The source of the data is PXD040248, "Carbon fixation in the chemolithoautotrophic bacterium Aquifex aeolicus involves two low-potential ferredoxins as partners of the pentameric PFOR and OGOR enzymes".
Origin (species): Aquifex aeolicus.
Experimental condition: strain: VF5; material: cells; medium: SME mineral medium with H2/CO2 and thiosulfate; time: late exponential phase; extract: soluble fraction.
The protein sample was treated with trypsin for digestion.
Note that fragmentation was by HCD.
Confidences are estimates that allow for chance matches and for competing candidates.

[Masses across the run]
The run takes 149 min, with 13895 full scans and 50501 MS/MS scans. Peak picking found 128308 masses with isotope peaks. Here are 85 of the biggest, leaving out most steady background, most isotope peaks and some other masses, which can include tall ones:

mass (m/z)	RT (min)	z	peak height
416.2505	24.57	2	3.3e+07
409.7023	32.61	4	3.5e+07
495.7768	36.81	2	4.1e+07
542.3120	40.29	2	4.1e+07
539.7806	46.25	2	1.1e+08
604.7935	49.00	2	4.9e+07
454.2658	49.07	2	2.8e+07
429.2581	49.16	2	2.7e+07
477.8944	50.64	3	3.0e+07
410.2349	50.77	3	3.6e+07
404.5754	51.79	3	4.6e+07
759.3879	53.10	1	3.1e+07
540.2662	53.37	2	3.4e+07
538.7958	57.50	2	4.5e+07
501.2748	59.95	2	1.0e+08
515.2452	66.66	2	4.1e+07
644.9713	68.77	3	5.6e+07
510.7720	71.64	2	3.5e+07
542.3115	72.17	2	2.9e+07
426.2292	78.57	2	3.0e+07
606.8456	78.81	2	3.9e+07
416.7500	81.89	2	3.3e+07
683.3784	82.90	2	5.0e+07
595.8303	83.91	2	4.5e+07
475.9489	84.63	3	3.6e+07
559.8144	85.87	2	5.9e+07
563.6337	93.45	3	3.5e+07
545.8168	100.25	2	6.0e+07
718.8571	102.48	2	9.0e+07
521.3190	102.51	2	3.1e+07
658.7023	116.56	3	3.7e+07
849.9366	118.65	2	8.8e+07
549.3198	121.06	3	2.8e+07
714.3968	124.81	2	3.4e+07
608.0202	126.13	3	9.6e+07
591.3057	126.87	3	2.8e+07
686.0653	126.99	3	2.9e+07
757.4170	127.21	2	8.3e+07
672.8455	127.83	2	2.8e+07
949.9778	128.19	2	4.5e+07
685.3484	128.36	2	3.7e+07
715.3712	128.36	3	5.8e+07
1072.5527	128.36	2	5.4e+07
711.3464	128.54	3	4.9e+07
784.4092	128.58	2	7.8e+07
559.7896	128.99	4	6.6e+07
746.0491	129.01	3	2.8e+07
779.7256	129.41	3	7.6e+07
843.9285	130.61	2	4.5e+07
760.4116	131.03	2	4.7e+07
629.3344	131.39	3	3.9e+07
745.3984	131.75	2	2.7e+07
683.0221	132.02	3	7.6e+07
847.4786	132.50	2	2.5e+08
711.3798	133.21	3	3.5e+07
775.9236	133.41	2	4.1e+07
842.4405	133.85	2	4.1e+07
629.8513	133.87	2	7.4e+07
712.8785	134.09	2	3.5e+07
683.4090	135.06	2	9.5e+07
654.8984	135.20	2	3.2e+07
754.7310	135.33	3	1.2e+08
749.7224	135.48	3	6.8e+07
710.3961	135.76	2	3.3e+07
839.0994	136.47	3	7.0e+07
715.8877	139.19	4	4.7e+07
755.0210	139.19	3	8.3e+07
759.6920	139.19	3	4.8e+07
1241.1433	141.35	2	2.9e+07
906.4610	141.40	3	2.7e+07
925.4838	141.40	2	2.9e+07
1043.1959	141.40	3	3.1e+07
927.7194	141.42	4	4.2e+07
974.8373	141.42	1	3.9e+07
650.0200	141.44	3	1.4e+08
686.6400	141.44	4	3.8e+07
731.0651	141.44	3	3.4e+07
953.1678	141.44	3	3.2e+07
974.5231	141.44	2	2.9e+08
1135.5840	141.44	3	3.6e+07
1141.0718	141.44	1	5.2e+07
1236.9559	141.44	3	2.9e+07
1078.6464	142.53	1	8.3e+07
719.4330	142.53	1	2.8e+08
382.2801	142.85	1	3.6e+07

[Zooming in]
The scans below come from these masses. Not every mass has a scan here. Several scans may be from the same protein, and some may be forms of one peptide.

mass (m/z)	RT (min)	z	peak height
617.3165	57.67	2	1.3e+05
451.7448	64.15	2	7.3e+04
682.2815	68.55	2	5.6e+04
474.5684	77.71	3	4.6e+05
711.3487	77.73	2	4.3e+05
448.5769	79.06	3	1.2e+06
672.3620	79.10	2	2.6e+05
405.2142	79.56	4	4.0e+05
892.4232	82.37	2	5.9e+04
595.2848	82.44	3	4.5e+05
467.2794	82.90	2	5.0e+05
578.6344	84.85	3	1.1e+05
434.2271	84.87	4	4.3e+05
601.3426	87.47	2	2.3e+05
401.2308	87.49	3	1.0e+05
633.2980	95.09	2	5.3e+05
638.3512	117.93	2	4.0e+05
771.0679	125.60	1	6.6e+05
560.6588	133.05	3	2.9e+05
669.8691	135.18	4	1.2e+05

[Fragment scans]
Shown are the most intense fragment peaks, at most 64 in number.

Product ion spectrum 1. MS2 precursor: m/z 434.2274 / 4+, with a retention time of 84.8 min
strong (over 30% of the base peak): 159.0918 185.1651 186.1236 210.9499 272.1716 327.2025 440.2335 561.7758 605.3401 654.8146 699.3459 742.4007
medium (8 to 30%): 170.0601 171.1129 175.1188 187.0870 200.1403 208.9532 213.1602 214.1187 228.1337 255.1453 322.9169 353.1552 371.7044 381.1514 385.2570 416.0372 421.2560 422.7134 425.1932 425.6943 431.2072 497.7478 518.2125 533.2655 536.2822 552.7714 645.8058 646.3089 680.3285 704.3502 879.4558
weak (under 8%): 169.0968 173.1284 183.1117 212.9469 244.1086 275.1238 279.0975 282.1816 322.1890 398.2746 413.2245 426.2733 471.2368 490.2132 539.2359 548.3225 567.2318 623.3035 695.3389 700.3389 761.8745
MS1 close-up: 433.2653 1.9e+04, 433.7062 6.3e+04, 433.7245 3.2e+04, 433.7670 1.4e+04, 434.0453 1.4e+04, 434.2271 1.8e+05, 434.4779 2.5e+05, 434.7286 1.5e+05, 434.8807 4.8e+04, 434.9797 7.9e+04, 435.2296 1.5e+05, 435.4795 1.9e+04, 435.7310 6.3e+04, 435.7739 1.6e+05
Annotation:
mz,ion
175.1188,y1 +R
272.1716,y2 +P
385.2570,y3 +I
548.3225,y4 +Y
605.3401,y5 +G
742.4007,y6 +H
371.7044,y6(2+)
879.4558,y7 +H
440.2335,y7(2+)
497.7478,y8(2+) +D
533.2655,y9(2+) +A
561.7758,y10(2+) +G
654.8146,y11(2+) +W
704.3502,y12(2+) +V
213.1602,b2 +VI
327.2025,b3 +N
426.2733,b4 +V
255.1453,y2-NH3
552.7714,y10-H2O(2+)
645.8058,y11-H2O(2+)
646.3089,y11-NH3(2+)
695.3389,y12-H2O(2+)
185.1651,a2
398.2746,a4
186.1236,int(NV-CO)
200.1403,int(IN-CO)
214.1187,int(NV)
228.1337,int(IN)
244.1086,int(WG)
275.1238,int(HH)
381.1514,int(GADH)
471.2368,int(HGYI)
159.0918,Imm-W
Hits:
#1 VINVWGADHHGYIPR (confidence 99%)

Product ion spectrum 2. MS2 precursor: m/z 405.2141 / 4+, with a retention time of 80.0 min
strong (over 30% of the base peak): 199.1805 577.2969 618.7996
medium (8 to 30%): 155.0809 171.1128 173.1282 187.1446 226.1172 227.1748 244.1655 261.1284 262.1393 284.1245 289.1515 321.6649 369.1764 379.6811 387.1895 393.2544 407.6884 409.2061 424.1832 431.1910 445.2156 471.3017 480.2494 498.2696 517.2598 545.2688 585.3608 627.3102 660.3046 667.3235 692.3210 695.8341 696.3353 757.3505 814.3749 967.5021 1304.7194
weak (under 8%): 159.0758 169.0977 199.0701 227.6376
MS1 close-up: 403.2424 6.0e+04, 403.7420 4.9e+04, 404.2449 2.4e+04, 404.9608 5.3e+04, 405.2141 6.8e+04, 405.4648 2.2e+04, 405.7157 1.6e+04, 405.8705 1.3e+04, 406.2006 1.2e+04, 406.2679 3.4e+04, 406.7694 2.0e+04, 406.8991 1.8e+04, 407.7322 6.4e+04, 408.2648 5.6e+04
Annotation: no assignments
Hits: unassigned

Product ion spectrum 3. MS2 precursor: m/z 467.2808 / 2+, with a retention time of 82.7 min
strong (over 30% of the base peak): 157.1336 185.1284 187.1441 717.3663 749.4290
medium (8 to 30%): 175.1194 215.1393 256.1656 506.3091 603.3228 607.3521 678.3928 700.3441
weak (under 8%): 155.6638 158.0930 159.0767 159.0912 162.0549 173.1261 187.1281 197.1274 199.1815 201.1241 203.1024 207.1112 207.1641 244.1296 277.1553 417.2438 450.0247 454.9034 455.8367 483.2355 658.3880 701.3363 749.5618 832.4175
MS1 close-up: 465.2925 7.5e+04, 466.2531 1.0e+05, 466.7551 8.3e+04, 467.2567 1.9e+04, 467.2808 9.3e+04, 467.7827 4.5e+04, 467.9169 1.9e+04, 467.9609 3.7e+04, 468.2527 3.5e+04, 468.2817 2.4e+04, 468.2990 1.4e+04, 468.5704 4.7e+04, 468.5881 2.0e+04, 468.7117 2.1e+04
Annotation:
mz,ion
175.1194,y1 +R
506.3091,y4 +FAL
607.3521,y5 +T
678.3928,y6 +A
749.4290,y7 +A
185.1284,b2 +AI
256.1656,b3 +A
158.0930,y1-NH3
157.1336,a2
244.1296,int(AAT)
Hits:
#1 AIAATFALR (confidence 99%)

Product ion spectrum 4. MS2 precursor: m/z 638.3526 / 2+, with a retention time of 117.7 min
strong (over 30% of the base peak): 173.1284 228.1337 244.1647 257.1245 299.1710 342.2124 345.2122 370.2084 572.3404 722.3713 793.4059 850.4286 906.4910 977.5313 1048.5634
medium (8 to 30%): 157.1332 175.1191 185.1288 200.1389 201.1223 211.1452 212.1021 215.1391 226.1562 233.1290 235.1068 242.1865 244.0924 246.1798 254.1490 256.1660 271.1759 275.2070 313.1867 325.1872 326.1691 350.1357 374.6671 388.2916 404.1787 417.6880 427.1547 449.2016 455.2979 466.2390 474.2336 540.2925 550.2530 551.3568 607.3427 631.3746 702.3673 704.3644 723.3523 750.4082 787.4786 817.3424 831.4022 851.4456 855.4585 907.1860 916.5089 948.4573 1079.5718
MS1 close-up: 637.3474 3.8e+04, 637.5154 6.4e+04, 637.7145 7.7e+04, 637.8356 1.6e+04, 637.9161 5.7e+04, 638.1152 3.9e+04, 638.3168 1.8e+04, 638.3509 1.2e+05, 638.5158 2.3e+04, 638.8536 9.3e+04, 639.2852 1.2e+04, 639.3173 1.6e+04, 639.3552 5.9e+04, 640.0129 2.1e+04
Annotation:
mz,ion
244.1647,y2 +PK
345.2122,y3 +T
607.3427,y5 +YV
722.3713,y6 +D
793.4059,y7 +A
906.4910,y8 +L
977.5313,y9 +A
1048.5634,y10 +A
228.1337,b3 +GGI
299.1710,b4 +A
370.2084,b5 +A
226.1562,y2-H2O
704.3644,y6-H2O
200.1389,a3
271.1759,a4
342.2124,a5
157.1332,int(IA-CO)
173.1284,int(VT-CO)
185.1288,int(IA)
201.1223,int(VT)
256.1660,int(IAA)
313.1867,int(GIAA)
350.1357,int(ADY)
449.2016,int(ADYV)
Hits:
#1 GGIAALADYVTPK (confidence 99%)

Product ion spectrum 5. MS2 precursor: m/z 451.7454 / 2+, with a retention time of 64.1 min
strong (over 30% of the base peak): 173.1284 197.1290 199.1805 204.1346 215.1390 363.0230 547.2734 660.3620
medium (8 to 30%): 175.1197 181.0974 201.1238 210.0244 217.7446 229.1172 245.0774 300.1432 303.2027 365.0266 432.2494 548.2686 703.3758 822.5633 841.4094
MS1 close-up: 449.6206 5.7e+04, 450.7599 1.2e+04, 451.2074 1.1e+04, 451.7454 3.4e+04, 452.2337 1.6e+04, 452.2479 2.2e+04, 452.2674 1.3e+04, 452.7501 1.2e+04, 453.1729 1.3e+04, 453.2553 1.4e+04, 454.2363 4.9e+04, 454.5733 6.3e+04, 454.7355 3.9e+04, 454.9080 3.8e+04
Annotation:
mz,ion
204.1346,y2 +GK
303.2027,y3 +V
432.2494,y4 +E
547.2734,y5 +D
660.3620,y6 +L
215.1390,a2
201.1238,int(LD-CO)
229.1172,int(LD)
245.0774,int(DE)
Hits:
#1 ELLDEVGK (confidence 99%)

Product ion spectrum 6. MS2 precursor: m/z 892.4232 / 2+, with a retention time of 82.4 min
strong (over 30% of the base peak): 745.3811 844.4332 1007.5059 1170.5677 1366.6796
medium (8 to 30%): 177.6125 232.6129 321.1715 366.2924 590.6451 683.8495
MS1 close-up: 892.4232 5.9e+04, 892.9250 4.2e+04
Annotation:
mz,ion
745.3811,y6
844.4332,y7 +V
1007.5059,y8 +Y
1170.5677,y9 +Y
1366.6796,y11 +PV
683.8495,y11(2+)
Hits:
#1 SSENPVYYVQYAHAR (confidence 90%)

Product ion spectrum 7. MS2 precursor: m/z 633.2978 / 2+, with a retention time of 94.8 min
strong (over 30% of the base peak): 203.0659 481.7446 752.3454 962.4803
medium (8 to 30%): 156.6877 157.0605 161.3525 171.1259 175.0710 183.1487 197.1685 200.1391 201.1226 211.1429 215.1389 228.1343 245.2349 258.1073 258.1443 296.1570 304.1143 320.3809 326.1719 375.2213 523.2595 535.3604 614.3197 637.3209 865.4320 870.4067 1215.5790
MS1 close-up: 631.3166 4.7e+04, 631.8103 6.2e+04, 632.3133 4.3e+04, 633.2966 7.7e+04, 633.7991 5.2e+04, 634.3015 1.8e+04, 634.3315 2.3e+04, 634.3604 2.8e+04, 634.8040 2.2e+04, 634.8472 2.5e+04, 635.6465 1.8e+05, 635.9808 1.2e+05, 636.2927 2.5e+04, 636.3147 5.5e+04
Annotation:
mz,ion
375.2213,y3 +VEK
637.3209,y5 +FD
752.3454,y6 +D
865.4320,y7 +L
962.4803,y8 +P
481.7446,y8(2+)
203.0659,b2 +SD
304.1143,b3 +T
258.1443,y2-H2O
523.2595,y9-H2O(2+)
175.0710,a2
183.1487,int(PL-CO)
211.1429,int(PL)
326.1719,int(PLD)
Hits:
#1 SDTPLDFDVEK (confidence 99%)

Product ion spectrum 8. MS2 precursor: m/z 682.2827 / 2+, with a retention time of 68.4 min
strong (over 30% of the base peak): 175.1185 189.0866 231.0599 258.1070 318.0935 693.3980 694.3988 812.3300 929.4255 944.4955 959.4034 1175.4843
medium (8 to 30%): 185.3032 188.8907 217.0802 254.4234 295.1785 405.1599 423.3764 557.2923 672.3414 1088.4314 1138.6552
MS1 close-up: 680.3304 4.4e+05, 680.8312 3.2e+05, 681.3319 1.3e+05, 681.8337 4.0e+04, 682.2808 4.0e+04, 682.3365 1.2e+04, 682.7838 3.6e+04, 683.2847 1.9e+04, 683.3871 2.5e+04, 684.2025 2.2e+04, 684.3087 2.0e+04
Annotation:
mz,ion
175.1185,y1 +R
812.3300,y6
959.4034,y7 +F
1088.4314,y8 +E
1175.4843,y9 +S
189.0866,b2 +ST
405.1599,b4 +SE
258.1070,b3-H2O
217.0802,int(SE)
Hits:
#1 STSEFSENFC[+57.0215]R (confidence 99%)

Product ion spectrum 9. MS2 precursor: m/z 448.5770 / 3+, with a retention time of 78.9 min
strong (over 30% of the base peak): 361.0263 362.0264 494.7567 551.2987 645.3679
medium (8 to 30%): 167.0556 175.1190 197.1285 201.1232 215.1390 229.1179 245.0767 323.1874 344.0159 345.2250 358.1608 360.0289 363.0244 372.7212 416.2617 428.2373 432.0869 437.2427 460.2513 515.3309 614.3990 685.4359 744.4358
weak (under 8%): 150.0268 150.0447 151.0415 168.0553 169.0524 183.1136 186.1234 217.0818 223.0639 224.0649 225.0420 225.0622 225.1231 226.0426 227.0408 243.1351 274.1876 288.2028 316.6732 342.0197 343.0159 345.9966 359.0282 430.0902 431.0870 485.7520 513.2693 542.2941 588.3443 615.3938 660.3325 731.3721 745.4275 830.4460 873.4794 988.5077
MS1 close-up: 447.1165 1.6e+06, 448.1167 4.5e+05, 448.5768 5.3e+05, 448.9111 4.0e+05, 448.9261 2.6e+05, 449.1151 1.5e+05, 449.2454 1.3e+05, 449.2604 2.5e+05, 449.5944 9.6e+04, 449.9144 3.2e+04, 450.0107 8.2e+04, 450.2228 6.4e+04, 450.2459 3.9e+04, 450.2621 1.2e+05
Compared with scan 5, the neutral mass is about 441.23 Da heavier. Shifted by that mass: scan 5's y2 to 645.3679 (y6 here), y3 to 744.4358 (y7 here), y4 to 873.4794 (y8 here), y5 to 988.5077 (y9 here).
Annotation:
mz,ion
175.1190,y1 +R
274.1876,y2 +V
345.2250,y3 +A
460.2513,y4 +D
588.3443,y5 +K
645.3679,y6 +G
323.1874,y6(2+)
744.4358,y7 +V
372.7212,y7(2+)
873.4794,y8 +E
437.2427,y8(2+)
988.5077,y9 +D
494.7567,y9(2+)
551.2987,y10(2+) +L
243.1351,b2 +EL
428.2373,y8-H2O(2+)
485.7520,y9-H2O(2+)
542.2941,y10-H2O(2+)
225.1231,b2-H2O
215.1390,a2
358.1608,int(LDE)
Hits:
#1 ELLDEVGKDAVR (confidence 99%)

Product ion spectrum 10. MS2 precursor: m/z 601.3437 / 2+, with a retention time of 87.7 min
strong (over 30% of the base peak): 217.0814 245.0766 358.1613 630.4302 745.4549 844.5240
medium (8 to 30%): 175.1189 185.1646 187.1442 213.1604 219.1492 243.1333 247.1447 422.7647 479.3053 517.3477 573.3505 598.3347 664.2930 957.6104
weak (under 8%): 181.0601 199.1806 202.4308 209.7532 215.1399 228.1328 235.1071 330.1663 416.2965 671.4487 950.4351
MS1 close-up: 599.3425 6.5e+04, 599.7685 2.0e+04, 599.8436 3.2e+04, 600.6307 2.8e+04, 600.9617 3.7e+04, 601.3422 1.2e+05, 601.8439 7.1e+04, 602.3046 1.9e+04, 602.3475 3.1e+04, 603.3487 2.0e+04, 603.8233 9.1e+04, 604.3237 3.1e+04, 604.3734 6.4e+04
Annotation:
mz,ion
175.1189,y1 +R
416.2965,y3 +LK
517.3477,y4 +T
630.4302,y5 +I
745.4549,y6 +D
844.5240,y7 +V
422.7647,y7(2+)
957.6104,y8 +L
479.3053,y8(2+)
245.0766,b2 +DE
358.1613,b3 +L
217.0814,a2
330.1663,a3
185.1646,int(LV-CO)
187.1442,int(IT-CO)
213.1604,int(LV)
215.1399,int(IT)
243.1333,int(EL)
Hits:
#1 DELVDITLKR (confidence 99%)

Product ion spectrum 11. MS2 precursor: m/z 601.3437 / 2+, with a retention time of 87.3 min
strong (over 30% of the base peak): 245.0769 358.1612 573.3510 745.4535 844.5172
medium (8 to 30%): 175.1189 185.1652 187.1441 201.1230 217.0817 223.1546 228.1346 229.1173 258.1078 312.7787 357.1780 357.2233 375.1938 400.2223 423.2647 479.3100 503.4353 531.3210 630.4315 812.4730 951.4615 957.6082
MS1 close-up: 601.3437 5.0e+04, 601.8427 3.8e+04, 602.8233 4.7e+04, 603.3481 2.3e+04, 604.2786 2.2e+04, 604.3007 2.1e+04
The same precursor as scan 10 and at about the same time. Shared peaks include that scan's b2, b3, y1, y5, y6, y7, y8 and y8(2+).
Annotation:
mz,ion
175.1189,y1 +R
630.4315,y5
745.4535,y6 +D
844.5172,y7 +V
957.6082,y8 +L
479.3100,y8(2+)
245.0769,b2 +DE
358.1612,b3 +L
217.0817,a2
201.1230,int(DI-CO)
229.1173,int(DI)
Hits:
#1 DELVDITLKR (confidence 99%)

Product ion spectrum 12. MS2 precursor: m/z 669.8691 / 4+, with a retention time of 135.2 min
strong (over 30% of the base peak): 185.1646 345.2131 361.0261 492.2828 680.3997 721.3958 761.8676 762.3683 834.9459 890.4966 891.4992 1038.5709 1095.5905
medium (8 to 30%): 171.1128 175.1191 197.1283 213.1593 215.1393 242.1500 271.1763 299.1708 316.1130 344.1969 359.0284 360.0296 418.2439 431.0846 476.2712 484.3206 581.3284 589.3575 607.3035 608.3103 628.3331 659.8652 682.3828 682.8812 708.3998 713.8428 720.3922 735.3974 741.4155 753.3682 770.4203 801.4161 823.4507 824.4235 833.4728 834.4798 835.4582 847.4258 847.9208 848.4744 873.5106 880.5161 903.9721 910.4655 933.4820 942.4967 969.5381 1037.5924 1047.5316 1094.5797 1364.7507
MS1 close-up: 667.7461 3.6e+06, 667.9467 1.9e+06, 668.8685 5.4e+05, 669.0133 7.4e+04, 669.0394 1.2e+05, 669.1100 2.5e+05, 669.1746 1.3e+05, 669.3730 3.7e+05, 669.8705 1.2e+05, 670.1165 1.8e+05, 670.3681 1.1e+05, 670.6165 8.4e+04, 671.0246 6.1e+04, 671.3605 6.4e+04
Annotation:
mz,ion
581.3284,y5
680.3997,y6 +V
880.5161,y8 +SI
628.3331,b6
741.4155,b7 +L
969.5381,b9 +LD
770.4203,b14(2+)
834.9459,b15(2+) +E
942.4967,b17(2+) +QS
933.4820,b17-H2O(2+)
Hits:
#1 KGEDVVLLDIRTEAEQSIVGLTYK (confidence 90%)
Looks chimeric with: AGLGFGILDFPTK, charge 2, m/z 668.37; its peaks: b3 242.1500, b4 299.1708, y3 345.2131, y4 492.2828, y6 720.3922, y8 890.4966

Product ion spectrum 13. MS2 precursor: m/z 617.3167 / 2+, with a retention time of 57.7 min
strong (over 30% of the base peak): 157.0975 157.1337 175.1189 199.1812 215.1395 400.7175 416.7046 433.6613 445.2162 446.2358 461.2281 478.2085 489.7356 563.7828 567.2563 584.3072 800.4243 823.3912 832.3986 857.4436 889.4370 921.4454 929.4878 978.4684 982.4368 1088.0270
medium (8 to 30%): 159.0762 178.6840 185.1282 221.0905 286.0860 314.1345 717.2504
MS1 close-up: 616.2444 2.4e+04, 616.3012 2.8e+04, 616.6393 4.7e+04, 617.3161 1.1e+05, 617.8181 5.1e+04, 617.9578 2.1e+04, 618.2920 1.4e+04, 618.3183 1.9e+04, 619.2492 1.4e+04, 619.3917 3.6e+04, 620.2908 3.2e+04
Annotation: no assignments
Hits: no confident match

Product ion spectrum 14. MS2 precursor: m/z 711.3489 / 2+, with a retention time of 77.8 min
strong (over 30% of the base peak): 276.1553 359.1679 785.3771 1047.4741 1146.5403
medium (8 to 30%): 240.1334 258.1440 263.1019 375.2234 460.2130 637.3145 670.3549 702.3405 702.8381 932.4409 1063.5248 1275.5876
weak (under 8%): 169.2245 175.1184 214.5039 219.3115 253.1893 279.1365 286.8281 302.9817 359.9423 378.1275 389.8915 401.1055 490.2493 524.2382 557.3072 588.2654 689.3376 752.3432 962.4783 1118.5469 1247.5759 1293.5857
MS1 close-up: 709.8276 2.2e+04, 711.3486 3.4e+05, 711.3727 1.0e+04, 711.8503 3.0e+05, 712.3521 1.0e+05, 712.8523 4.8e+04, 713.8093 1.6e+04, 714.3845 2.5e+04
Relative to scan 7, this peptide measures about 156.10 Da heavier. Shared peaks include that scan's y3, y5, y6 and y8. Moved by the same mass: that scan's b2 to 359.1679 (b3 here), b3 to 460.2130 (b4 here).
Annotation:
mz,ion
276.1553,y2 +EK
375.2234,y3 +V
490.2493,y4 +D
637.3145,y5 +F
752.3432,y6 +D
962.4783,y8 +PL
1063.5248,y9 +T
359.1679,b3 +RSD
460.2130,b4 +T
670.3549,b6 +PL
785.3771,b7 +D
932.4409,b8 +F
1047.4741,b9 +D
524.2382,b9(2+)
1146.5403,b10 +V
1275.5876,b11 +E
258.1440,y2-H2O
1247.5759,y11-H2O
1118.5469,a10
702.3405,p-H2O(2+)
702.8381,p-NH3(2+)
263.1019,int(DF)
378.1275,int(DFD)
588.2654,int(PLDFD)
Hits:
#1 RSDTPLDFDVEK (confidence 99%)

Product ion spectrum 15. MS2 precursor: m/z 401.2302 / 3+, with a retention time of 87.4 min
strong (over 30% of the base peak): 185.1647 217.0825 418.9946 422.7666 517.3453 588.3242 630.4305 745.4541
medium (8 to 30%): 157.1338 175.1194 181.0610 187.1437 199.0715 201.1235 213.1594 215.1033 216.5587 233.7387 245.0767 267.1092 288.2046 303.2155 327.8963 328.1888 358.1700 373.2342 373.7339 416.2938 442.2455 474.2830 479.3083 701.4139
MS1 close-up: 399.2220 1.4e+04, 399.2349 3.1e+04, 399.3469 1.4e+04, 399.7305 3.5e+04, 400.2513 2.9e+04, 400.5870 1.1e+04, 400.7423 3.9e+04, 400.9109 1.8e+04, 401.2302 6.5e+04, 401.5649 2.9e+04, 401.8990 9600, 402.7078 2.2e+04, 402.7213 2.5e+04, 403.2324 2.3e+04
Same neutral mass as scan 10, in a different charge state and at about the same time. Shared peaks include that scan's b2, y1, y3, y4, y5, y6, y7(2+) and y8(2+).
Annotation:
mz,ion
175.1194,y1 +R
303.2155,y2 +K
416.2938,y3 +L
517.3453,y4 +T
630.4305,y5 +I
745.4541,y6 +D
373.2342,y6(2+)
422.7666,y7(2+) +V
479.3083,y8(2+) +L
245.0767,b2 +DE
217.0825,a2
185.1647,int(LV-CO)
213.1594,int(LV)
215.1033,int(VD)
328.1888,int(LVD)
Hits:
#1 DELVDITLKR (confidence 99%)

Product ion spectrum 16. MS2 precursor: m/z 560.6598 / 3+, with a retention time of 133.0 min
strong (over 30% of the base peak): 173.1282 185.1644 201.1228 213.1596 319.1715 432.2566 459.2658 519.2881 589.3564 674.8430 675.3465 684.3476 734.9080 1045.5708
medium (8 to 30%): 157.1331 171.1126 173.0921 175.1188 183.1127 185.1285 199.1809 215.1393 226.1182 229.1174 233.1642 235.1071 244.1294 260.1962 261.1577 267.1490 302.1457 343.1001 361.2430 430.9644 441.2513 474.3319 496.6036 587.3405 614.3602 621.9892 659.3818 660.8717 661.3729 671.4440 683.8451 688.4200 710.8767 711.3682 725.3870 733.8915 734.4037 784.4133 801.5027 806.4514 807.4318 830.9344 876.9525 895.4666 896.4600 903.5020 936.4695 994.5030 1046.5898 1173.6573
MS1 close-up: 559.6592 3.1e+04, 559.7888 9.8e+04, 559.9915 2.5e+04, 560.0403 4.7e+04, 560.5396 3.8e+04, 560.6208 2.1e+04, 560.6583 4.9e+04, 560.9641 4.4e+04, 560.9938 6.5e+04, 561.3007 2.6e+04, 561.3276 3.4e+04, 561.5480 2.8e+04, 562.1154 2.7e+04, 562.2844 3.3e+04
Annotation:
mz,ion
260.1962,y2 +LK
361.2430,y3 +T
474.3319,y4 +I
589.3564,y5 +D
688.4200,y6 +V
801.5027,y7 +L
1045.5708,y9 +DE
1173.6573,y10 +K
587.3405,y10(2+)
660.8717,y11(2+) +F
734.4037,y12(2+) +F
213.1596,b2 +VL
710.8767,b12(2+)
185.1644,a2
661.3729,y11(2+) 13C
734.9080,y12(2+) 13C
Hits:
#1 VLFFKDELVDITLK (confidence 99%)

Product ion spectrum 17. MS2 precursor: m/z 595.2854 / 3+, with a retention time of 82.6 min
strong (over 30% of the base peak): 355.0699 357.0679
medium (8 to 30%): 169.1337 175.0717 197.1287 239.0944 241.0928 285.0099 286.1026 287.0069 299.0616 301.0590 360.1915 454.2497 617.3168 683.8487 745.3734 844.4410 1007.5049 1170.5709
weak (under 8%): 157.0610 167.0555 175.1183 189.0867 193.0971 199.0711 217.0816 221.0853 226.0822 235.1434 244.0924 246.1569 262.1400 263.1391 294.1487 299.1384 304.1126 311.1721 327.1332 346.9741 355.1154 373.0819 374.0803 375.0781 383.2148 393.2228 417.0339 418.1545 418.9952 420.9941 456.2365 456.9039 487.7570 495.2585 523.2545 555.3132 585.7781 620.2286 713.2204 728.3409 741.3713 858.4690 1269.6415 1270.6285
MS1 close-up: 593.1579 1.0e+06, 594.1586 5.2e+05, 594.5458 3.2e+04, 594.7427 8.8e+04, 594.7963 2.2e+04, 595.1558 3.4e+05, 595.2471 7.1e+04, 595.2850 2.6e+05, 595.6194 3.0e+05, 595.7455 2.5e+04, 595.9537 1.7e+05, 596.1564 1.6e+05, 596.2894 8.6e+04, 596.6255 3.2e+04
Same neutral mass as scan 6, in a different charge state and at about the same time. Recurring here: scan 6's y6, y7, y8, y9 and y11(2+).
Annotation:
mz,ion
175.1183,y1 +R
246.1569,y2 +A
383.2148,y3 +H
454.2497,y4 +A
617.3168,y5 +Y
745.3734,y6 +Q
844.4410,y7 +V
1007.5049,y8 +Y
1170.5709,y9 +Y
585.7781,y9(2+)
1269.6415,y10 +V
683.8487,y11(2+) +P
175.0717,b2 +SS
304.1126,b3 +E
418.1545,b4 +N
728.3409,y6-NH3
157.0610,b2-H2O
286.1026,b3-H2O
311.1721,int(NPV)
360.1915,int(PVY)
523.2545,int(PVYY)
Hits:
#1 SSENPVYYVQYAHAR (confidence 99%)

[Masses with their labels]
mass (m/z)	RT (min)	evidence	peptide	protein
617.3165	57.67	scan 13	no label	-
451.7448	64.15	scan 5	ELLDEVGK	argS
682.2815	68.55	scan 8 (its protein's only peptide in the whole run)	STSEFSENFC[+57.0215]R	EAL domain-containing protein (O66495) (rests on one peptide)
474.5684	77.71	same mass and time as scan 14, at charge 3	RSDTPLDFDVEK	argS
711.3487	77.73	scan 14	RSDTPLDFDVEK	argS
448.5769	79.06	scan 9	ELLDEVGKDAVR	argS
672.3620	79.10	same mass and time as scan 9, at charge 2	ELLDEVGKDAVR	argS
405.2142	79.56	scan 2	no label	-
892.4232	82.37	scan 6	SSENPVYYVQYAHAR	argS
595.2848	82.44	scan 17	SSENPVYYVQYAHAR	argS
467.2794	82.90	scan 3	AIAATFALR	Rhodanese domain-containing protein (O67534)
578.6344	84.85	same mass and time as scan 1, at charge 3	VINVWGADHHGYIPR	argS
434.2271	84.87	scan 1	VINVWGADHHGYIPR	argS
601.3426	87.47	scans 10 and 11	DELVDITLKR	argS
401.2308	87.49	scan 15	DELVDITLKR	argS
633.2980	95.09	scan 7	SDTPLDFDVEK	argS
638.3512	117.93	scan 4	GGIAALADYVTPK	Rhodanese domain-containing protein (O67534)
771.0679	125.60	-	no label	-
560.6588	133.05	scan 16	VLFFKDELVDITLK	argS
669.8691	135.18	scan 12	KGEDVVLLDIRTEAEQSIVGLTYK	Rhodanese domain-containing protein (O67534)

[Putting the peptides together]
- Scans 1, 5, 6, 7, 9, 10, 11, 14, 15, 16 and 17: 8 peptides of Arginine--tRNA ligase (argS, O67068). These scans cover residues 359-373, 419-430, 437-448, 453-467 and 507-521 of its 583 residues.
- Scans 3, 4 and 12: 3 peptides of Rhodanese domain-containing protein (aq_1599, O67534). These scans cover residues 62-85, 120-128 and 140-152 of its 158 residues.